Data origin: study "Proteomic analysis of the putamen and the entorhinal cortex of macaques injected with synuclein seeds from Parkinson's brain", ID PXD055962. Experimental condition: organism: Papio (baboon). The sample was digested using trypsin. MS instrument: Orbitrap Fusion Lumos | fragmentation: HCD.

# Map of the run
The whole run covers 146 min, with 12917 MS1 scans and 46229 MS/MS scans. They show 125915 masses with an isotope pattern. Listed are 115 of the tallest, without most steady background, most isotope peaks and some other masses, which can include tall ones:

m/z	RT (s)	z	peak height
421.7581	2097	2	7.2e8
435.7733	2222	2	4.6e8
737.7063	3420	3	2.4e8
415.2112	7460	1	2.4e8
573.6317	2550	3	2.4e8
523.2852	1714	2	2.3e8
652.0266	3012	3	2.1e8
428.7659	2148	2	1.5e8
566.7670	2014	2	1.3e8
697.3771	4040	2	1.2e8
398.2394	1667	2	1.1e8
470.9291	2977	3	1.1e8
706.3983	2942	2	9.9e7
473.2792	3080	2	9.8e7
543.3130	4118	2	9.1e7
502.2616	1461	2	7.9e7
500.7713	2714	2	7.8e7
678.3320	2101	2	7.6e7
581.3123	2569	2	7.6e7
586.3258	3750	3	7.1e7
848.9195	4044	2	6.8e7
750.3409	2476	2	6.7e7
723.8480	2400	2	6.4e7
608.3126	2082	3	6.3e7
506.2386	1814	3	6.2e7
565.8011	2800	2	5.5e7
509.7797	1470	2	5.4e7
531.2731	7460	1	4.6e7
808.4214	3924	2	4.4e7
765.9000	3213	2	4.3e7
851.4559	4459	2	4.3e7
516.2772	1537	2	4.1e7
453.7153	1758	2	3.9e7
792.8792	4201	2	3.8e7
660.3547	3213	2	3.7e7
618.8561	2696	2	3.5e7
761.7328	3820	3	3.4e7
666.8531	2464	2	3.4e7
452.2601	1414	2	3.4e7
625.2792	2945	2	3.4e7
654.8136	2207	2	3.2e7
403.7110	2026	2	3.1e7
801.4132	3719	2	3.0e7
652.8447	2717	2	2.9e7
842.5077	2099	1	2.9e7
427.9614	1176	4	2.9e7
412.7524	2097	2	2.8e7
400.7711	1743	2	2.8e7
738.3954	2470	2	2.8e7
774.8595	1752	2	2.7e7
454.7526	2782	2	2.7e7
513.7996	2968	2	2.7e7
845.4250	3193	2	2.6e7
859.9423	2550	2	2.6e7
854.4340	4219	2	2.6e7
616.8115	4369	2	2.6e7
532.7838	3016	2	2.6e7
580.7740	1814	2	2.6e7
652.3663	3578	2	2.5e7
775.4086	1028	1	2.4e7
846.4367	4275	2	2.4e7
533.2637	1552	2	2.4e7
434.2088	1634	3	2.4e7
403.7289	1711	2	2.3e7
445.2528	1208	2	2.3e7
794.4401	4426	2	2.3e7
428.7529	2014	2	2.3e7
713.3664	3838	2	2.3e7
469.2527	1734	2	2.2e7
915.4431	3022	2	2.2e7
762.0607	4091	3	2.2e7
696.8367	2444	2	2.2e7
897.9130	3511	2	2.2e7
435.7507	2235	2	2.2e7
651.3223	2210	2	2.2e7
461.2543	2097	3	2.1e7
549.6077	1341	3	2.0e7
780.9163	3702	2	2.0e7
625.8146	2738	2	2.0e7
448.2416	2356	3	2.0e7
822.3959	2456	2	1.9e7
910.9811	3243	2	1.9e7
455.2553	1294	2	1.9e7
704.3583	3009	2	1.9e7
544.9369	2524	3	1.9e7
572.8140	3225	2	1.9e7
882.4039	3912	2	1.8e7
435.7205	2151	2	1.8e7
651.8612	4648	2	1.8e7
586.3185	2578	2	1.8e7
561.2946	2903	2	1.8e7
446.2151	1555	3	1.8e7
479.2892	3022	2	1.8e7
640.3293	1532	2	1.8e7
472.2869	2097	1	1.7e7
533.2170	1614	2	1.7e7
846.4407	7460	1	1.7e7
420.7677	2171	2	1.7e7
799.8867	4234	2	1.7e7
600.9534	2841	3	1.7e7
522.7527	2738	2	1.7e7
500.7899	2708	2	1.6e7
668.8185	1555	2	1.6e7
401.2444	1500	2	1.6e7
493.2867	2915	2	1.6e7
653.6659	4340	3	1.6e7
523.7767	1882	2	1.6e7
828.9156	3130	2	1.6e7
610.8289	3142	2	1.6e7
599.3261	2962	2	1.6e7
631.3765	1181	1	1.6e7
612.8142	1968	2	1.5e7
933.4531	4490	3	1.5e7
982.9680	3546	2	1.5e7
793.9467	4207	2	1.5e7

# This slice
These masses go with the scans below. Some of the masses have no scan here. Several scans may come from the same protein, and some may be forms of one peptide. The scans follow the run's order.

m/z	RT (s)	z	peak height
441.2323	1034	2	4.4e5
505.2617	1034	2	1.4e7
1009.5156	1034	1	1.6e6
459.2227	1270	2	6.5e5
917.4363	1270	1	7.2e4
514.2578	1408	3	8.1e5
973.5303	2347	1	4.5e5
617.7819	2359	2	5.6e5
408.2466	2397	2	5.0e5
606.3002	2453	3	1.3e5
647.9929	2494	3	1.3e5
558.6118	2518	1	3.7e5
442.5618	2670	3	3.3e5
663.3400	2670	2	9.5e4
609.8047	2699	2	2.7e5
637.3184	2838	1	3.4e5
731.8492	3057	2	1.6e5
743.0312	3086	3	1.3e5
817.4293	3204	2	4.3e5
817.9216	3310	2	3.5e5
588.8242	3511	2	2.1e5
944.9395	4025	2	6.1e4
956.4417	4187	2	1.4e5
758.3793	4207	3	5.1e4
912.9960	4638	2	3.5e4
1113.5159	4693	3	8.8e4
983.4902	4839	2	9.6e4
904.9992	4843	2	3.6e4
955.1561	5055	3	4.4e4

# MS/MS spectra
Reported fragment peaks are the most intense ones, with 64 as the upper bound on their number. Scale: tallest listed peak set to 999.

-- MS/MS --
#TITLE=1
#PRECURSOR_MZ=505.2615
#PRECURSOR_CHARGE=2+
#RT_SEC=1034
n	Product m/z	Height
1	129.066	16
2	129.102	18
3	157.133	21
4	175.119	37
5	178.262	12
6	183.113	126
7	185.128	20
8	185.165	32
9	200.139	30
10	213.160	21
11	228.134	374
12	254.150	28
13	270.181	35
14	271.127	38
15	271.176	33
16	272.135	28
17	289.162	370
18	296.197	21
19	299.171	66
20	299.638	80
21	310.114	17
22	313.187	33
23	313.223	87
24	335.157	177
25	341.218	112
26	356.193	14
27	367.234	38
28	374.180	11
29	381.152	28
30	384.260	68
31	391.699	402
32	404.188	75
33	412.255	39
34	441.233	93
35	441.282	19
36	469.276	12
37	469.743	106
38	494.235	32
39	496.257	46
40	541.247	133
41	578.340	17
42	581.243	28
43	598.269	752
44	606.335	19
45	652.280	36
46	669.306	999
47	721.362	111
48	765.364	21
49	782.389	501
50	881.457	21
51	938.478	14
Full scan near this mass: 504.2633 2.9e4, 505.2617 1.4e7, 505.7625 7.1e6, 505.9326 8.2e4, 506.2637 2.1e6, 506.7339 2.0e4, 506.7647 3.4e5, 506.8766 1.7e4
Assignments: y1 175.119, y2 289.162, y3 404.188, y4 541.247, y5 598.269, y5++ 299.638, y6 669.306, y6++ 335.157, y7 782.389, y7++ 391.699, y8 881.457, y8++ 441.233, y9 938.478, y9++ 469.743, b2 129.066, b3 228.134, b4 341.218, b5 412.255, b6 469.276, b7 606.335, b8 721.362, y2-NH3 272.135, y5-NH3 581.243, y6-NH3 652.280, y7-NH3 765.364, a3 200.139, a4 313.223, a5 384.260, a6 441.282, a7 578.340, prec-H2O++ 496.257, internal LA-CO 157.133, internal LA 185.128, internal VL-CO 185.165, internal VL 213.160, internal GVL 270.181, internal GHD 310.114, internal AGHD 381.152
Plausible peptides:
- AGVLAGHDNR: secure, 99%
From: G protein subunit beta 1 (GNB1, A0A096N6G8, Papio anubis)

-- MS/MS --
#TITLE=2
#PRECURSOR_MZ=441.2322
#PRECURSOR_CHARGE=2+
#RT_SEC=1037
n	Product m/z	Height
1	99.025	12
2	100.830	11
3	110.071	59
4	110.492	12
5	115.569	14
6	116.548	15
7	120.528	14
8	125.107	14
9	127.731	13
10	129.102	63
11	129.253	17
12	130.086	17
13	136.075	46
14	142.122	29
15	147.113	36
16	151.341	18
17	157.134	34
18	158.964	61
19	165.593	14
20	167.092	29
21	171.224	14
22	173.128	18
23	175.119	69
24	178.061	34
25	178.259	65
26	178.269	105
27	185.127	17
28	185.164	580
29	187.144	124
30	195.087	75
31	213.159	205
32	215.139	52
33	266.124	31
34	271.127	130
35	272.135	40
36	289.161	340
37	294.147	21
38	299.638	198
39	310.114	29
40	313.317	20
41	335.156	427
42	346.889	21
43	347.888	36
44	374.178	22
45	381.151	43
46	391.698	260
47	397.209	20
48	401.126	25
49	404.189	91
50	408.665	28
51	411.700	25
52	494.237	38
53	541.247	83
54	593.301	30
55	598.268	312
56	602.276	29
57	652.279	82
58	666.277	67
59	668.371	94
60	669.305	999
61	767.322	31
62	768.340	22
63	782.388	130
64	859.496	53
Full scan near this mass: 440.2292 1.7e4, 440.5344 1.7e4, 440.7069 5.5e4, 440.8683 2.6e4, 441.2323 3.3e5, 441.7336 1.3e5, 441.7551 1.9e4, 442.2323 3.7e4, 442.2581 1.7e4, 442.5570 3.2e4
Against scan 1, the neutral mass is about 128.06 Da lighter. The two peak together, so the shorter may have broken off the longer in the ion source. The peaks in common include that scan's y3, y4, y5, y5++, y6, y6++, y7 and y7++. Moved by the same mass: that scan's b4 to 213.159 (b2 here), b8 to 593.301 (b6 here).
Assignments: y1 175.119, y2 289.161, y3 404.189, y4 541.247, y4++ 271.127, y5 598.268, y5++ 299.638, y6 669.305, y6++ 335.156, y7 782.388, y7++ 391.698, b2 213.159, b6 593.301, y2-NH3 272.135, y6-NH3 652.279, a2 185.164, internal LA-CO 157.134, internal GH-CO 167.092, internal LA 185.127, internal GH 195.087, internal AGH 266.124, internal GHD 310.114, internal AGHD 381.151, imm H 110.071
Plausible peptides:
- VLAGHDNR: secure, 99%
From: G protein subunit beta 1 (GNB1, A0A096N6G8, Papio anubis)

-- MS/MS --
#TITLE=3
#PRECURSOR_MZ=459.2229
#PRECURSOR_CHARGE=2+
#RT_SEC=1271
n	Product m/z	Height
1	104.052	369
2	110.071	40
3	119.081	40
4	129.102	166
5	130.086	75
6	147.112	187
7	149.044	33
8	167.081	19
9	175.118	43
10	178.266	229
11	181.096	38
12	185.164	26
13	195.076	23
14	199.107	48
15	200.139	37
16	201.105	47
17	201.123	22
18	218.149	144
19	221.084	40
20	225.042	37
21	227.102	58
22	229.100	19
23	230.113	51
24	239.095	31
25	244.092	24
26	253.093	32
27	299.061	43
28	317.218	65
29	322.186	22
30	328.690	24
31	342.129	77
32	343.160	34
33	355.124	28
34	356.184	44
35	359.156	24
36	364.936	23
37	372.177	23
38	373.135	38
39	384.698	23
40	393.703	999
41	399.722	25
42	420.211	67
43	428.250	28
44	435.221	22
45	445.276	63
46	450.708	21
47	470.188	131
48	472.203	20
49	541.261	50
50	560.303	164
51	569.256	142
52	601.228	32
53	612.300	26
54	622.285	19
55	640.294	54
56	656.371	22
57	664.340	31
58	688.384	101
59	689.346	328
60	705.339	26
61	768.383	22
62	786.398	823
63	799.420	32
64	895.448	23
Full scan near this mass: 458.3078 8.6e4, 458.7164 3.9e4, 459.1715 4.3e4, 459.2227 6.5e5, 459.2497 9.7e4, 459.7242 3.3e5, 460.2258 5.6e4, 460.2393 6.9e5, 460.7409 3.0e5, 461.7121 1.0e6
Assignments: y1 147.112, y2 218.149, y3 317.218, y4 445.276, y5 560.303, y6 689.346, y7 786.398, y7++ 393.703, b2 229.100, b5 601.228, y1-H2O 129.102, y1-NH3 130.086, y2-H2O 200.139, y2-NH3 201.123, y4-NH3 428.250, y7-H2O 768.383, y7-H2O++ 384.698, a2 201.105, prec-NH3++ 450.708, internal PE-CO 199.107, internal PE 227.102, internal DQ 244.092, internal PED 342.129, internal DQV 343.160, internal EDQ-H2O 355.124, internal EDQ 373.135, internal PEDQ 470.188, internal EDQV 472.203, internal PEDQV 569.256, internal PEDQVA 640.294, imm M 104.052
Plausible peptides:
- MPEDQVAK: secure, 99%
From: Neurofascin (NFASC, A0A096N2T9, Papio anubis)

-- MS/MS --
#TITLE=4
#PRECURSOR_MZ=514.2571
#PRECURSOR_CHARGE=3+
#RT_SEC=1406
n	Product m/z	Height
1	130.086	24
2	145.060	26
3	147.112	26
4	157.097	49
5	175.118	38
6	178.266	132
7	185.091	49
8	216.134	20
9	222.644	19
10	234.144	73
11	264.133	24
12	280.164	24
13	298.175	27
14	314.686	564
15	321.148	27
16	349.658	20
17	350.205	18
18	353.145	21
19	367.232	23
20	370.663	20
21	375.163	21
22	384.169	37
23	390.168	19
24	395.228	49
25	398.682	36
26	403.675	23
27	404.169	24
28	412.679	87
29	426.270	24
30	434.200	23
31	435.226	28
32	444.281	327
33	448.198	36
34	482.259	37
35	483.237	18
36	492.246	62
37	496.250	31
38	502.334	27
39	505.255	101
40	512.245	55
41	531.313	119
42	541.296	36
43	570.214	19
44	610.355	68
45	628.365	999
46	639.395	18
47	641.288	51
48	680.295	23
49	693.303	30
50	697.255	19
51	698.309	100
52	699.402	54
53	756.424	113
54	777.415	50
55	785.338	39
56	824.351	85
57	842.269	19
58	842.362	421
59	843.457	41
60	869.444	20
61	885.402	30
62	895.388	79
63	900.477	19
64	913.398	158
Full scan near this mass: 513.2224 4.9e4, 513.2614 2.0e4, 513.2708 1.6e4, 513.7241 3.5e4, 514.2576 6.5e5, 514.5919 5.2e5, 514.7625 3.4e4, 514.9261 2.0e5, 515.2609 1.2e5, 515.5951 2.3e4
Assignments: -
Plausible peptides: none found

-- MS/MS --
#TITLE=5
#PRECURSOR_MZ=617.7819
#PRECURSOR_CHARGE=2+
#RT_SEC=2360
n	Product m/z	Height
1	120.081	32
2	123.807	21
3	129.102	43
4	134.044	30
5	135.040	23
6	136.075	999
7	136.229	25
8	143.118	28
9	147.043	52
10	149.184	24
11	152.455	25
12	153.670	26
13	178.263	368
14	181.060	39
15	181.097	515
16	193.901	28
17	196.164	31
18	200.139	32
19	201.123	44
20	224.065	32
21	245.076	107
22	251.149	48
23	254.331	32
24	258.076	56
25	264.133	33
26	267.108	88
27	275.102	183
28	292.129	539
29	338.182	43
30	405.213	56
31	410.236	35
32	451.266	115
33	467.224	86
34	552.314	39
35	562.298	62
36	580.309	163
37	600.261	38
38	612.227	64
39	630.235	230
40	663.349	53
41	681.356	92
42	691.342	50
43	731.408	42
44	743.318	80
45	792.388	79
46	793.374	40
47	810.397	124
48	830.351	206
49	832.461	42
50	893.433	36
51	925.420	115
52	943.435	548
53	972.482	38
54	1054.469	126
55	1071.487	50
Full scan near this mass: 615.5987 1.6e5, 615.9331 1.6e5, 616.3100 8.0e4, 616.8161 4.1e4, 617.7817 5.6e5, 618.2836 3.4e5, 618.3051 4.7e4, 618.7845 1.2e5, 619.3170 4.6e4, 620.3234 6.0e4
Assignments: y1 134.044, y5 630.235, y6 743.318, y7 830.351, y8 943.435, y9 1071.487, b2 292.129, b3 405.213, b8 972.482, y2-H2O 245.076, y5-H2O 612.227, y8-H2O 925.420, y9-NH3 1054.469, b2-NH3 275.102, a2 264.133, internal LS 201.123, internal IH 251.149, internal HE 267.108, internal SIH 338.182, internal LSIH 451.266, internal SIHE 467.224, imm Y 136.075
Plausible peptides:
- YQLSIHETED: secure, 99%
From: Sodium/potassium-transporting ATPase subunit alpha (ATP1A3, A0A2I3LDI5, Papio anubis)

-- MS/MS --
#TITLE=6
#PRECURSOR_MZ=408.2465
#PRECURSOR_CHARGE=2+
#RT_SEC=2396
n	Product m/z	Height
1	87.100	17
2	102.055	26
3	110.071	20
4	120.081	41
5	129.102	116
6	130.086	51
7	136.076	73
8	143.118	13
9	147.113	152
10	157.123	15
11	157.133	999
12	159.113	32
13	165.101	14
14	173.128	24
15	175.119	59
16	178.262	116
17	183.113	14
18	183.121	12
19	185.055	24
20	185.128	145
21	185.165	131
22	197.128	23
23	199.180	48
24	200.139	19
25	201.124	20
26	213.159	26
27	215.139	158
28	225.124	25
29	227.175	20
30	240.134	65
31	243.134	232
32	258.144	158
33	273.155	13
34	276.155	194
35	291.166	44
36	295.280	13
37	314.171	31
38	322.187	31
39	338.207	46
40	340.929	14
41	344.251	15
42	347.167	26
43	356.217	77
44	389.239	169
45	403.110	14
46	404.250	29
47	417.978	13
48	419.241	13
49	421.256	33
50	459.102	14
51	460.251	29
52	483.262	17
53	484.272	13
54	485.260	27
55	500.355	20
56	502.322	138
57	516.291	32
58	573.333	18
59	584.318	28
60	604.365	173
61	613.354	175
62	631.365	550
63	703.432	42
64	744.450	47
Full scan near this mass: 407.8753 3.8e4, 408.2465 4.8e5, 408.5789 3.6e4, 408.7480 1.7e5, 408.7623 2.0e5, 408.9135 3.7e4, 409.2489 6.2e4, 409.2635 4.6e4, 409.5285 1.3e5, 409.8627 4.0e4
Assignments: y1 147.113, y2 276.155, y3 389.239, y4 502.322, y5 631.365, y6 744.450, b2 185.128, b3 314.171, y1-H2O 129.102, y1-NH3 130.086, y2-H2O 258.144, y5-H2O 613.354, a2 157.133, internal LL-CO 199.180, internal IE-CO 215.139, internal IE-H2O 225.124, internal LL 227.175, internal IE 243.134, internal IEL-H2O 338.207, internal IEL 356.217, internal ELLE 485.260, imm E 102.055
Plausible peptides:
- AIELLEK: secure, 99%
From: Protein lin-7 homolog (LIN7A, A0A096N3P6, Papio anubis)

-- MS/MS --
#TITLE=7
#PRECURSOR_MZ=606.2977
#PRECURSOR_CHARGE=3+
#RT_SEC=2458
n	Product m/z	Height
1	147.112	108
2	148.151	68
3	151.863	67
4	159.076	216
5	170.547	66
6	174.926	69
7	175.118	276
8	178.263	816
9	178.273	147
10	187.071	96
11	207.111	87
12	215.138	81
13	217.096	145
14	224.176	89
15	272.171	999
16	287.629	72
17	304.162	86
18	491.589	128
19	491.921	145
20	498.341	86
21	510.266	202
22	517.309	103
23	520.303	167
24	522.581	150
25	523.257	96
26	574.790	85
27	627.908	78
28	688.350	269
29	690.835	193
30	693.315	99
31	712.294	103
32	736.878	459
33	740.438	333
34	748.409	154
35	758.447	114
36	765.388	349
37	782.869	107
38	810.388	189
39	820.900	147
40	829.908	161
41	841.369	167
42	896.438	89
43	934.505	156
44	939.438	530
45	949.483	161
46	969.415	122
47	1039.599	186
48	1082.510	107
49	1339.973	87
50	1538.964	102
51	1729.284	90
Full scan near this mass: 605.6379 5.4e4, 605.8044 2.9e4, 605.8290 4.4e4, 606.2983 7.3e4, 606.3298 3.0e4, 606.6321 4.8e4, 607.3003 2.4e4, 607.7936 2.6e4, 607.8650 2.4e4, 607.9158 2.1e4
Assignments: y1 175.118, y8++ 510.266, y9++ 574.790, y12++ 688.350, y13++ 736.878, y14++ 765.388, y15++ 829.908, b2 159.076, y15-H2O++ 820.900
Plausible peptides:
- SAEGPGGLEPGLEEYRR: probable, 90%
From: Family with sequence similarity 171 member A2 (FAM171A2, A0A8I5NYV6, Papio anubis)

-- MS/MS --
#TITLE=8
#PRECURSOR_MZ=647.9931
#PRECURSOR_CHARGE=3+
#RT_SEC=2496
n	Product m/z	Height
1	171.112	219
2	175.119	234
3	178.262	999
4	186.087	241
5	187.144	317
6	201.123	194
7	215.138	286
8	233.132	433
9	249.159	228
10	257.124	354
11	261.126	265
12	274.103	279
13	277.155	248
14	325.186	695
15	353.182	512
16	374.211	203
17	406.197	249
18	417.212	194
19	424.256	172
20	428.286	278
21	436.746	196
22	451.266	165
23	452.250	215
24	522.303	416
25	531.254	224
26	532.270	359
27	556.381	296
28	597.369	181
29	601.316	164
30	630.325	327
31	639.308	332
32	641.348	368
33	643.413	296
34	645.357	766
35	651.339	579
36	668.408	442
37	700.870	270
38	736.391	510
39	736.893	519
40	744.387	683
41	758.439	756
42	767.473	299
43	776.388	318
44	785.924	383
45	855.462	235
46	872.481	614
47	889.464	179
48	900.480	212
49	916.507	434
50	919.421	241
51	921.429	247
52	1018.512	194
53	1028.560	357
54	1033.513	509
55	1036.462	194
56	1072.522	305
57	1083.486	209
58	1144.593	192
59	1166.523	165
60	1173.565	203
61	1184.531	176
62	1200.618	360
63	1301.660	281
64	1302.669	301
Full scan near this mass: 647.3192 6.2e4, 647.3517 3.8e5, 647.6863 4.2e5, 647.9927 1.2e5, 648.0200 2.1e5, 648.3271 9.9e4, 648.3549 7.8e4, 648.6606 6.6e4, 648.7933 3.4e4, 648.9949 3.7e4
Assignments: y5 532.270, y6 645.357, y7 758.439, y9 916.507, b11 1083.486, b12 1184.531, y2-NH3 201.123, b12-H2O 1166.523
Plausible peptides:
- FPVNHGASSEGTLLQDAAK: probable, 90%
From: Ubiquitin carboxyl-terminal hydrolase (UCHL1, A0A096MWM7, Papio anubis)

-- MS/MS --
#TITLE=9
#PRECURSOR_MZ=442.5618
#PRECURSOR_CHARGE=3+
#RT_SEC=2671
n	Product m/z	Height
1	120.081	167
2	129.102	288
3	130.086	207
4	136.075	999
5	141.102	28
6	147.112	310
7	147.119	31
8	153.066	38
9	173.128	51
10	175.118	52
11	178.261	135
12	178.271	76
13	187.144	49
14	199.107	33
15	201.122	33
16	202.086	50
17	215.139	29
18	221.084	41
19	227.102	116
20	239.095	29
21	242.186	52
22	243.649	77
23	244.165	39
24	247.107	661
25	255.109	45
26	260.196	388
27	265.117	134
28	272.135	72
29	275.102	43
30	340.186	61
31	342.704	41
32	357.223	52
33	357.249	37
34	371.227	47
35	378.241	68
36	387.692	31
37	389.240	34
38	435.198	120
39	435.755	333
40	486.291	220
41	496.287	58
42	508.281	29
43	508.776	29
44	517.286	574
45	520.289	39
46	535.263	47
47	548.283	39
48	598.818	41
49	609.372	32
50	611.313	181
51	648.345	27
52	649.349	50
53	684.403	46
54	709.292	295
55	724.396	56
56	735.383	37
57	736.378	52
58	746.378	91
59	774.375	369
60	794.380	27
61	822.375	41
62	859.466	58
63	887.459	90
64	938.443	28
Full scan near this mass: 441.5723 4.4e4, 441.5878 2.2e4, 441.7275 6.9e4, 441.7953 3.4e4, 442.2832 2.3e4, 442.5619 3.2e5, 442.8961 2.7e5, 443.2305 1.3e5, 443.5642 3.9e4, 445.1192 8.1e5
Assignments: y1 147.112, y2 260.196, y3 389.240, y4 486.291, y4++ 243.649, y6++ 378.241, y7++ 435.755, y8++ 517.286, y9++ 598.818, y1-H2O 129.102, y1-NH3 130.086, y2-H2O 242.186, y3-H2O 371.227, y8-H2O++ 508.281, y8-NH3++ 508.776, b2-H2O 275.102, b5-H2O 709.292, b6-H2O 822.375, a2 265.117, internal PE-CO 199.107, internal PE 227.102, internal DR 272.135, internal LPE 340.186, internal YDR 435.198, internal RLPE 496.287, internal YDRL 548.283, imm Y 136.075
Plausible peptides:
- EYYDRLPELK: secure, 99%
From: Alpha-1,4 glucan phosphorylase (PYGB, A0A096NVV1, Papio anubis)

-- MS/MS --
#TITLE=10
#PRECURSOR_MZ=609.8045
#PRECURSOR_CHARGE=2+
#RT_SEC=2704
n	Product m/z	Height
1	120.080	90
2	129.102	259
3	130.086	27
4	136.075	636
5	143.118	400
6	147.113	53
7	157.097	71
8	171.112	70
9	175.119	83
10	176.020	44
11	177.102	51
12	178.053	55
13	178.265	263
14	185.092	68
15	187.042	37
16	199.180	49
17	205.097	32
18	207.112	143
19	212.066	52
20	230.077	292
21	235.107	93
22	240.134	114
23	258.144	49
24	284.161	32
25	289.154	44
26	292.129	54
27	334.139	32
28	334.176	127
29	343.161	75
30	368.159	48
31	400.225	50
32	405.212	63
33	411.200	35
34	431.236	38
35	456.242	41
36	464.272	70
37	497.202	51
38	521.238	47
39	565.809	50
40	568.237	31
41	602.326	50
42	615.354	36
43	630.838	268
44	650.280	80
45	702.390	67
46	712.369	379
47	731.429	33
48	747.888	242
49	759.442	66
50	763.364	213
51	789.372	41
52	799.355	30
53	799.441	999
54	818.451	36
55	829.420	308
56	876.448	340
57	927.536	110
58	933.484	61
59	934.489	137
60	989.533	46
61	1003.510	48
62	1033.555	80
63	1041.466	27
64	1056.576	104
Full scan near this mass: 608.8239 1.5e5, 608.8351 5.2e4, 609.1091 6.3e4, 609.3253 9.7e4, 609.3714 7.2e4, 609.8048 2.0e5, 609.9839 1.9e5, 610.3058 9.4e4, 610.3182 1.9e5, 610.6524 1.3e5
Assignments: y1 147.113, y4 521.238, y5 650.280, y6 763.364, y7 876.448, y8 989.533, b2 230.077, b3 343.161, b4 456.242, y1-H2O 129.102, y1-NH3 130.086, b2-H2O 212.066
Plausible peptides:
- DNILIEC(+57.02)E(+14.02)AK: probable, 85%
From: Neurofascin (NFASC, A0A096N2T9, Papio anubis)

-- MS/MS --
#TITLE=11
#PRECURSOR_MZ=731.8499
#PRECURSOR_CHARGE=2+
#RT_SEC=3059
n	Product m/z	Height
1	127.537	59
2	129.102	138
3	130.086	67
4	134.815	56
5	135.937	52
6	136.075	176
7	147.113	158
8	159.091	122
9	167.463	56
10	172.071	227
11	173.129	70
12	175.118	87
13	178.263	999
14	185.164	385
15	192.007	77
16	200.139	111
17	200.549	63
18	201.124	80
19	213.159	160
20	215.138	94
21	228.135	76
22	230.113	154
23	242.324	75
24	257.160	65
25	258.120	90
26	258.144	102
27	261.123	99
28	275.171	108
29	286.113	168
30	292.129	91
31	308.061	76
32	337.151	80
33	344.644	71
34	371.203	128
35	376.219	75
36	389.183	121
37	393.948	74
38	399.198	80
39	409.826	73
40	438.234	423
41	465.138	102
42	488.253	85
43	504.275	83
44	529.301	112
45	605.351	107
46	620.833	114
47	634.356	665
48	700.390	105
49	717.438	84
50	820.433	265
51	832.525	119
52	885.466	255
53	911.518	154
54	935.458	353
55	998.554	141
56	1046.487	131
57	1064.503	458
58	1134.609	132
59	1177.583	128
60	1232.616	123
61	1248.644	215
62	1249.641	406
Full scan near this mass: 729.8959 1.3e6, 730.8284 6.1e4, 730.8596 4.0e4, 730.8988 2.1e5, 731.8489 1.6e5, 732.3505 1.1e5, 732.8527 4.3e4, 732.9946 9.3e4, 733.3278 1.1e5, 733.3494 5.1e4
Assignments: y1 147.113, y2 275.171, y3 438.234, y5 634.356, y6 820.433, y7 935.458, y8 1064.503, y9 1177.583, b2 172.071, b3 286.113, b4 399.198, y1-H2O 129.102, y1-NH3 130.086, y2-H2O 257.160, y2-NH3 258.144, y8-H2O 1046.487, a3 258.120, a4 371.203, internal PVYQ 488.253, imm Y 136.075, imm W 159.091
Plausible peptides:
- GNNLEDWPVYQK: secure, 99%
From: Tetraspanin (CD82, A0A096N0U8, Papio anubis)

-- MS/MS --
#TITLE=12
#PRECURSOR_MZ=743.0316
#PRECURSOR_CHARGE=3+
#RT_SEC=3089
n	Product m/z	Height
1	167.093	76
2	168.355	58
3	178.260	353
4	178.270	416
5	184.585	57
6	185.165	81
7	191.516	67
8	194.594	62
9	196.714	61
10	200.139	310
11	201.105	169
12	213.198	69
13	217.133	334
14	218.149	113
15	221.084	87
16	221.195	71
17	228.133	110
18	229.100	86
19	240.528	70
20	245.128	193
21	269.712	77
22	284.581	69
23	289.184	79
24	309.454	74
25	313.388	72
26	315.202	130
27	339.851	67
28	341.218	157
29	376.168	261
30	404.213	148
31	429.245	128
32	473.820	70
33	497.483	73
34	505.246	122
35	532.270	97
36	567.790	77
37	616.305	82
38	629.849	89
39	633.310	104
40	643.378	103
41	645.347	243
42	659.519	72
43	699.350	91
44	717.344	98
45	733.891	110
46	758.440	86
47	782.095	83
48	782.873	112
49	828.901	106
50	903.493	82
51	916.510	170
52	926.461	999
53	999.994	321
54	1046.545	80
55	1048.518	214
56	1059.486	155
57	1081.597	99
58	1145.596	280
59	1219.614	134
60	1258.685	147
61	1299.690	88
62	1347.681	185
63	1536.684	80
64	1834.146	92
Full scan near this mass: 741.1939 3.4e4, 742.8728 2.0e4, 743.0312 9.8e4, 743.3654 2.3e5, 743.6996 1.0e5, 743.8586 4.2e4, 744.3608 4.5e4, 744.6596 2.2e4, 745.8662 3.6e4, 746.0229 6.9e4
Relative to scan 8, the neutral mass is about 285.12 Da heavier. Shared peaks include that scan's y5, y7 and y9.
Assignments: y2 218.149, y3 289.184, y4 404.213, y5 532.270, y7 758.440, y9 916.510, y12 1219.614, y14 1347.681, y18++ 926.461, y19++ 999.994, y20++ 1048.518, y20+++ 699.350, b2 229.100, b3 376.168, y2-H2O 200.139, a2 201.105, internal PVNH(+57.02)GA 633.310
Plausible peptides:
- MPFPVNH(+57.02)GASSEGTLLQDAAK: favoured, 70%
From: Ubiquitin carboxyl-terminal hydrolase (UCHL1, A0A096MWM7, Papio anubis), if the peptide is right

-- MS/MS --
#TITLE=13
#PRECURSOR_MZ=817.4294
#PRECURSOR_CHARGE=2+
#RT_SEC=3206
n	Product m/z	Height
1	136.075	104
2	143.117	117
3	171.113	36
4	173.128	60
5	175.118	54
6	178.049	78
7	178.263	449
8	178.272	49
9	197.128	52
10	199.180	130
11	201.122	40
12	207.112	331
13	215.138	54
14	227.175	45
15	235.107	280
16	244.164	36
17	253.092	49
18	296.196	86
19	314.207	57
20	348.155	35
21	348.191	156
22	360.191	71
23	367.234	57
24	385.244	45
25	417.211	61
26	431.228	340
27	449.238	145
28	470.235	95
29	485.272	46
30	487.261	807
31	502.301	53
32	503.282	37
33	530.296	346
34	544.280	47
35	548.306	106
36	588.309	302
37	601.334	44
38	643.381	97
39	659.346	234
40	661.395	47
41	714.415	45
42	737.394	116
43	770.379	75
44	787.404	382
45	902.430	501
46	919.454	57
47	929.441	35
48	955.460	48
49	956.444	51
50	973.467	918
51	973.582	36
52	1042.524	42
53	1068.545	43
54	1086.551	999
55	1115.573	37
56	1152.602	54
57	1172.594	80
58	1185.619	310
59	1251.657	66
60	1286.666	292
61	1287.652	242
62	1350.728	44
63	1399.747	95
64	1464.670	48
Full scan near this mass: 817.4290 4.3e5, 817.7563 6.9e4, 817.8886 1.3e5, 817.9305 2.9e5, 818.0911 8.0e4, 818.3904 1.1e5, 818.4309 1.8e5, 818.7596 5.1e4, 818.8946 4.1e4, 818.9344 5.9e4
Assignments: y1 175.118, y4 487.261, y5 588.309, y6 659.346, y7 787.404, y8 902.430, y9 973.467, y10 1086.551, y11 1185.619, y12 1286.666, y13 1399.747, b2 235.107, b3 348.191, b4 449.238, b5 548.306, b6 661.395, y4-NH3 470.235, y7-NH3 770.379, y9-H2O 955.460, y9-NH3 956.444, y10-H2O 1068.545, b4-H2O 431.228, b5-H2O 530.296, b6-H2O 643.381, b7-H2O 714.415, a2 207.112, internal TV-CO 173.128, internal LT-H2O 197.128, internal TV 201.122, internal LT 215.138, internal LTV-H2O 296.196, internal LTV 314.207, internal TVLA 385.244, imm Y 136.075
Plausible peptides:
- AYLTVLADQATPTNR: secure, 99%
From: Neurofascin (NFASC, A0A096N2T9, Papio anubis)

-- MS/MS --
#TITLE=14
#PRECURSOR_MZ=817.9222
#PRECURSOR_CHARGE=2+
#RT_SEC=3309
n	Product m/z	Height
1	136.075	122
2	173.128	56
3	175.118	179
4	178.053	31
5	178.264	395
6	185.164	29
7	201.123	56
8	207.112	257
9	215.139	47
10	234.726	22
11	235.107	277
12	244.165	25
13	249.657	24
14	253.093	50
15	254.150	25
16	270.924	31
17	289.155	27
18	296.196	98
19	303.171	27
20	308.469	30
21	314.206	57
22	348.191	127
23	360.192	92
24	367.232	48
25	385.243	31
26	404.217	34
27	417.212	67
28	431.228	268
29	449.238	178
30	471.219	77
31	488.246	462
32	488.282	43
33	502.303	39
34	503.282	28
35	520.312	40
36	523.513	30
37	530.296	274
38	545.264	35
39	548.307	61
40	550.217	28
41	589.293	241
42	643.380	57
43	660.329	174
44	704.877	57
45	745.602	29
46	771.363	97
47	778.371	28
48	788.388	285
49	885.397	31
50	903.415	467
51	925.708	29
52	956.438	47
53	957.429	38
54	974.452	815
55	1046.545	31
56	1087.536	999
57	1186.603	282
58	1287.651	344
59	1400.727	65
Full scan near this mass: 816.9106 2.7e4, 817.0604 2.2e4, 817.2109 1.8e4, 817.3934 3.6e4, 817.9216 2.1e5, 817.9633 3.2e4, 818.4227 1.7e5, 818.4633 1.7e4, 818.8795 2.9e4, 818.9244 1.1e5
Against scan 13, this peptide measures about 0.99 Da heavier. Recurring here: scan 13's b2, b3, b4, b5 and y1. Shifted by that mass: scan 13's y4 to 488.246, y5 to 589.293, y6 to 660.329, y7 to 788.388, y8 to 903.415.
Assignments: y1 175.118, y4 488.246, y5 589.293, y6 660.329, y7 788.388, y8 903.415, y9 974.452, y10 1087.536, y11 1186.603, y12 1287.651, y13 1400.727, b2 235.107, b3 348.191, b4 449.238, b5 548.307, b10 1046.545, y4-NH3 471.219, y7-NH3 771.363, y8-H2O 885.397, y9-H2O 956.438, y9-NH3 957.429, b4-H2O 431.228, b5-H2O 530.296, b6-H2O 643.380, a2 207.112, a5 520.312, internal TV-CO 173.128, internal TV 201.123, internal LT 215.139, internal LTV-H2O 296.196, internal LTV 314.206, internal TVLA 385.243, imm Y 136.075
Plausible peptides:
- AYLTVLADQATPTN(+0.98)R: probable, 95%
From: Neurofascin (NFASC, A0A096N2T9, Papio anubis)

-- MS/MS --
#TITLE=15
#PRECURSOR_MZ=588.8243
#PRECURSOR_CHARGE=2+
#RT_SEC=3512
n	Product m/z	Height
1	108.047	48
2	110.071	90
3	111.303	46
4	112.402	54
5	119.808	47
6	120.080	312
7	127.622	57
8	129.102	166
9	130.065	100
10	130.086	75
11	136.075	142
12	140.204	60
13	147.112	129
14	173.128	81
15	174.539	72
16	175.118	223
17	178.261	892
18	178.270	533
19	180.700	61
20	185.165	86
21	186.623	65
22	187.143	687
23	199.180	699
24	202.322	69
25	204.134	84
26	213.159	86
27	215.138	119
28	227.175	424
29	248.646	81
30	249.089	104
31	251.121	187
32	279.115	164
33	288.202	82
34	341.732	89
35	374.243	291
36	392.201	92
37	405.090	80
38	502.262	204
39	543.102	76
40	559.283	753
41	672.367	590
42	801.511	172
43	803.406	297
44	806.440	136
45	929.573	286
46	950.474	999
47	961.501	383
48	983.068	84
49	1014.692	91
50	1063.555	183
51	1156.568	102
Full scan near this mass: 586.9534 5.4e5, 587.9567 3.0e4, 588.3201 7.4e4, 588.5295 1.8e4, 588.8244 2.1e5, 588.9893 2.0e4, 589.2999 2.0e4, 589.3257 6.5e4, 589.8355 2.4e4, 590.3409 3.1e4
Assignments: y1 147.112, y2 204.134, y6 502.262, y7 559.283, y8 672.367, y9 803.406, y10 950.474, y11 1063.555, b2 227.175, b3 374.243, y1-H2O 129.102, y1-NH3 130.086, a2 199.180, internal FM-CO 251.121, internal FM 279.115, internal IFM 392.201, imm F 120.080
Plausible peptides:
- IIFMIGGPGSGK: secure, 99%
From: Adenylate kinase isoenzyme 5 (AK5, A0A096N7X5, Papio anubis)

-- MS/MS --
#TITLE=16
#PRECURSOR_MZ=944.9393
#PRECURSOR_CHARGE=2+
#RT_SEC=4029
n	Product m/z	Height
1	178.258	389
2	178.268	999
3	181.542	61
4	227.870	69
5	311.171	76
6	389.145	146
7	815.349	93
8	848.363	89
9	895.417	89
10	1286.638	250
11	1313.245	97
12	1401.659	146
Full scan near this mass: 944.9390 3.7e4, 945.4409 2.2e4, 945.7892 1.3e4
Assignments: y11 1286.638, y12 1401.659, b3 389.145
Plausible peptides:
- SWDVDPGIC(+57.02)NLDEQLK: uncertain, 60%
From: Microtubule associated protein 1S (MAP1S, A0A8I5NKP4, Papio anubis), if the peptide is right

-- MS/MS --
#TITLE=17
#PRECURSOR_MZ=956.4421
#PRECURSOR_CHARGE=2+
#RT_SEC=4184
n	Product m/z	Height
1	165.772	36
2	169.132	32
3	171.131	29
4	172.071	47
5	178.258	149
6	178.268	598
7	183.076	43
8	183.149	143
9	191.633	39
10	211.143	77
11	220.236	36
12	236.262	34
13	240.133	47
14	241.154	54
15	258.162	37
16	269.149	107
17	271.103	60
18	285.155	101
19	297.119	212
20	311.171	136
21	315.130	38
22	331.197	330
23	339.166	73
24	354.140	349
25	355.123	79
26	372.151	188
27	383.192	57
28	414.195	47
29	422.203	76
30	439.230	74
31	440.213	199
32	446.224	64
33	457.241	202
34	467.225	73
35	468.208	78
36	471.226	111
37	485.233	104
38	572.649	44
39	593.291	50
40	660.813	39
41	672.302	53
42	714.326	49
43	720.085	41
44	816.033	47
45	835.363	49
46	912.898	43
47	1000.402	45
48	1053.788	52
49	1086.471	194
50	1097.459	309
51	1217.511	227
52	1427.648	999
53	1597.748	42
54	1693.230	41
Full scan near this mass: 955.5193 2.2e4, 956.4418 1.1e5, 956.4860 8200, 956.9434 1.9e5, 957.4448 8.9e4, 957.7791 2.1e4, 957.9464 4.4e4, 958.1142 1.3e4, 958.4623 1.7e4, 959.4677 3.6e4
Assignments: y3 331.197, y4 446.224, y5 593.291, y9 1086.471, y10 1217.511, y12 1427.648, y12++ 714.326, y14 1597.748, b3 315.130, b4 372.151, b5 485.233, b2-H2O 183.076, b3-H2O 297.119, b4-H2O 354.140, b4-NH3 355.123, b5-H2O 467.225, b5-NH3 468.208, a5 457.241, internal NG 172.071, internal LP-CO 183.149, internal LP 211.143, internal NGL 285.155, internal PLME 471.226, internal PLMESN 672.302
Plausible peptides:
- EANGLPLMESNYFDPSK: secure, 99%
From: NADH dehydrogenase [ubiquinone] 1 beta subcomplex subunit 11, mitochondrial (NDUFB11, A0A096NPJ5, Papio anubis)

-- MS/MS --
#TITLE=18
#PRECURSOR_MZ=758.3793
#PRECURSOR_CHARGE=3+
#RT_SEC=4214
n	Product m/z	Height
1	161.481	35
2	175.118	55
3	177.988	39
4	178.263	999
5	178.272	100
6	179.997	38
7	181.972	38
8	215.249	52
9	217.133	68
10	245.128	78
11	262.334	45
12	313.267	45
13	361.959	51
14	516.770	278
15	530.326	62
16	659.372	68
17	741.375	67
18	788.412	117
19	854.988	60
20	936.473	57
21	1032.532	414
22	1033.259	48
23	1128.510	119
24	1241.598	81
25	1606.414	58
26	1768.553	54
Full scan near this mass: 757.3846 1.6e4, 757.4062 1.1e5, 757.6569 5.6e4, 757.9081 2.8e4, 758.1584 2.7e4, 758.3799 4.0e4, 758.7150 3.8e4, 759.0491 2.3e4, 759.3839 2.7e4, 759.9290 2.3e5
Assignments: y1 175.118, y4 530.326, y5 659.372, y6 788.412, y8 1032.532, y8++ 516.770, b12 1128.510, b13 1241.598
Plausible peptides:
- ADGTGPTKGDVEIPFEEILER: probable, 90%
From: Wolframin (WFS1, A0A8I5NSY6, Papio anubis)

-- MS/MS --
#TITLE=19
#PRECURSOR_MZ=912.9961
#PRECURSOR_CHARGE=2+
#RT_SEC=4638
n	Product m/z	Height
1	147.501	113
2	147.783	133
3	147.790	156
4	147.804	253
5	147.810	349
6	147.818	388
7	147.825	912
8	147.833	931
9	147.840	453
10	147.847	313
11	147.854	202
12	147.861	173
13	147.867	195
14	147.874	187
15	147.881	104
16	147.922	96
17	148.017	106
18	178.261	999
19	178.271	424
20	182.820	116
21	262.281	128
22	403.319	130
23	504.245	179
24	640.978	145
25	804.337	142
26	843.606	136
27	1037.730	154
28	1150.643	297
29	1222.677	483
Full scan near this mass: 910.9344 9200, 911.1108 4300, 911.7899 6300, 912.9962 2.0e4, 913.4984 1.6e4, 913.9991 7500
Assignments: y11 1222.677, b5 504.245
Plausible peptides:
- VSGIM(+15.99)VPAPIQDLEALR: uncertain, 60%
From: Ataxin-10 (ATXN10, A0A096NKR4, Papio anubis), if the peptide is right

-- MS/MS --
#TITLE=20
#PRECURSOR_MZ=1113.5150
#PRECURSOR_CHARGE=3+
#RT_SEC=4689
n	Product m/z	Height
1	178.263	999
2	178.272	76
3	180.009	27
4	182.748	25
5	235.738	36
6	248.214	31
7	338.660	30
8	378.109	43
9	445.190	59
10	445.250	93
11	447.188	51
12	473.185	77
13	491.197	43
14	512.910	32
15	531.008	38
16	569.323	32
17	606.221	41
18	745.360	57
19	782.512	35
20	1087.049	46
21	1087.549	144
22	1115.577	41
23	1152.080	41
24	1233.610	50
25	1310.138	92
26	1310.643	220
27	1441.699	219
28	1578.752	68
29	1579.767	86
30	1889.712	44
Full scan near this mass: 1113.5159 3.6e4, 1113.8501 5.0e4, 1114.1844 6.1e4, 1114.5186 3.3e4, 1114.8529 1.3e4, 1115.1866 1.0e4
Assignments: y4 445.250, y8 745.360, y12 1115.577, y16 1441.699, y17 1578.752, y23++ 1087.049, y27++ 1310.138, b3 378.109, b4 491.197, b5 606.221, b4-H2O 473.185, internal PGYE 447.188, y27++ M+1 1310.643, y17 M+1 1579.767
Plausible peptides:
- C(+39.99)FSIDNPGYEPEVVAVHPGGDTVAVGGADGNVR: uncertain, 40%
From: WD repeat-containing protein 1 (WDR1, A0A8I5NCN5, Papio anubis), if the peptide is right

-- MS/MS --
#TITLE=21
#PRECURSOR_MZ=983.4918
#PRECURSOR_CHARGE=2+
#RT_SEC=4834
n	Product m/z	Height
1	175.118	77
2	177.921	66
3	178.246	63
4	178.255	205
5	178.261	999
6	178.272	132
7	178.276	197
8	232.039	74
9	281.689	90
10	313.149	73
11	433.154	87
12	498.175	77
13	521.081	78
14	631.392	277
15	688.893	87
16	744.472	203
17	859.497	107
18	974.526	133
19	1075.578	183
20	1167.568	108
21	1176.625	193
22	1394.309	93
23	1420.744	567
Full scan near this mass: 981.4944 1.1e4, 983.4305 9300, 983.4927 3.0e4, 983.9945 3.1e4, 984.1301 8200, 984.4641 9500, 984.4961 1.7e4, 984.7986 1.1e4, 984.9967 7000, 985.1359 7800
Assignments: y1 175.118, y5 631.392, y6 744.472, y7 859.497, y8 974.526, y9 1075.578, y10 1176.625, y12 1420.744, internal TSDE 433.154
Plausible peptides:
- ITSDEPFTTDDIPVFLR: secure, 99%
From: Ataxin-10 (ATXN10, A0A096NKR4, Papio anubis)

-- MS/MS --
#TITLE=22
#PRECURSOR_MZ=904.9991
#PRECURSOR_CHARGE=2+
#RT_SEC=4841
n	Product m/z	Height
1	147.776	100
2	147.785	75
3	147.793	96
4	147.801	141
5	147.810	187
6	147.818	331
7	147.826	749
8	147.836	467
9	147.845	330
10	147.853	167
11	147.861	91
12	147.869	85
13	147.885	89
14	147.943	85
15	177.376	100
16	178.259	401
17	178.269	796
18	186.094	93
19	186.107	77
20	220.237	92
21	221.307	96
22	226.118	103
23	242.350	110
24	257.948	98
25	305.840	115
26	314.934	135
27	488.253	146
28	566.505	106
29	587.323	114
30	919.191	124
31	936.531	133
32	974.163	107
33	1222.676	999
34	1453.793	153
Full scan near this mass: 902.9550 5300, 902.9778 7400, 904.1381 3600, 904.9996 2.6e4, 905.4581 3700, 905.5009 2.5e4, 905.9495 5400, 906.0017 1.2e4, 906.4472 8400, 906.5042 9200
Assignments: y11 1222.676, b5 488.253, b6 587.323, b3-H2O 226.118
Plausible peptides:
- VSGIMVPAPIQDLEALR: uncertain, 60%
From: Ataxin-10 (ATXN10, A0A096NKR4, Papio anubis), if the peptide is right

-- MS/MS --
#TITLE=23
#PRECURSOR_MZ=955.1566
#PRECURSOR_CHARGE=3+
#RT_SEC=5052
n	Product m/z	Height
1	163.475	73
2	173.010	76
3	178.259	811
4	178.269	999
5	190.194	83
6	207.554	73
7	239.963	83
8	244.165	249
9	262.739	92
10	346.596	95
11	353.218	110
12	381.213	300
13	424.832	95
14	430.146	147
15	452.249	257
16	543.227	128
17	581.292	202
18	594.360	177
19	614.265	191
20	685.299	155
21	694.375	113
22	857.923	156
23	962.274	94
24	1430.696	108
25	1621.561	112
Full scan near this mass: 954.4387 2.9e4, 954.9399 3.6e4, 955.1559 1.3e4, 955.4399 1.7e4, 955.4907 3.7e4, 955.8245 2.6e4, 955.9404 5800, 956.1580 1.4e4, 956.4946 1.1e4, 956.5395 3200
Assignments: y2 244.165, y6 594.360, y14 1430.696, y17++ 857.923, b4 381.213, b5 452.249, b6 581.292, b7 694.375, a4 353.218
Plausible peptides:
- (-17.03)-QVAVAELLENVGQVNEHDGGVQPGPVPK: probable, 90%
From: Wolframin (WFS1, A0A8I5NSY6, Papio anubis)

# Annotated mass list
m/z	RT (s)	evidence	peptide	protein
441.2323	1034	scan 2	VLAGHDNR	GNB1
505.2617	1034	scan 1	AGVLAGHDNR	GNB1
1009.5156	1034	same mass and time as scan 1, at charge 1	AGVLAGHDNR	GNB1
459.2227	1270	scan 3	MPEDQVAK	NFASC
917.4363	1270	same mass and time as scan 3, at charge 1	MPEDQVAK	NFASC
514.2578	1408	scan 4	unlabelled	-
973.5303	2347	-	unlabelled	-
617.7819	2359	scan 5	YQLSIHETED	ATP1A3
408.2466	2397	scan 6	AIELLEK	LIN7A
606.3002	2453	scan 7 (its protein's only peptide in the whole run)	SAEGPGGLEPGLEEYRR	FAM171A2 (rests on one peptide)
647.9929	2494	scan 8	FPVNHGASSEGTLLQDAAK	UCHL1
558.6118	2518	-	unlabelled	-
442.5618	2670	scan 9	EYYDRLPELK	PYGB
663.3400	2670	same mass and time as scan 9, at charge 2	EYYDRLPELK	PYGB
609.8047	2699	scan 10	DNILIEC(+57.02)E(+14.02)AK	NFASC
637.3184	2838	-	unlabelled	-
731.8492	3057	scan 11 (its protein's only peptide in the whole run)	GNNLEDWPVYQK	CD82 (rests on one peptide)
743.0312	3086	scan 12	MPFPVNH(+57.02)GASSEGTLLQDAAK (uncertain)	UCHL1, if the peptide is right
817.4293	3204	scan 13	AYLTVLADQATPTNR	NFASC
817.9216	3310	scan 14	AYLTVLADQATPTN(+0.98)R	NFASC
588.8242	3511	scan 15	IIFMIGGPGSGK	AK5
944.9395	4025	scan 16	SWDVDPGIC(+57.02)NLDEQLK (uncertain)	MAP1S, if the peptide is right
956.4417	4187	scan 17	EANGLPLMESNYFDPSK	NDUFB11
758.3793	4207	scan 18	ADGTGPTKGDVEIPFEEILER	WFS1
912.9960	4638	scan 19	VSGIM(+15.99)VPAPIQDLEALR (uncertain)	ATXN10, if the peptide is right
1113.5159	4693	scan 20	C(+39.99)FSIDNPGYEPEVVAVHPGGDTVAVGGADGNVR (only a guess)	WDR1, if the peptide is right
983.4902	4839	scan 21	ITSDEPFTTDDIPVFLR	ATXN10
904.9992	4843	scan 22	VSGIMVPAPIQDLEALR (uncertain)	ATXN10, if the peptide is right
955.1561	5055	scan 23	(-17.03)-QVAVAELLENVGQVNEHDGGVQPGPVPK	WFS1

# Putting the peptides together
- Scans 1 and 2: 2 peptides of G protein subunit beta 1 (GNB1, A0A096N6G8, Papio anubis). These scans cover residues 305-314 of its 340 residues.
- Scans 3, 10, 13 and 14: 3 peptides of Neurofascin (NFASC, A0A096N2T9, Papio anubis). These scans cover residues 159-168, 646-653 and 724-738 of its 1357 residues.
- Scans 18 and 23: 2 peptides of Wolframin (WFS1, A0A8I5NSY6, Papio anubis). These scans cover residues 74-94 and 192-219 of its 888 residues.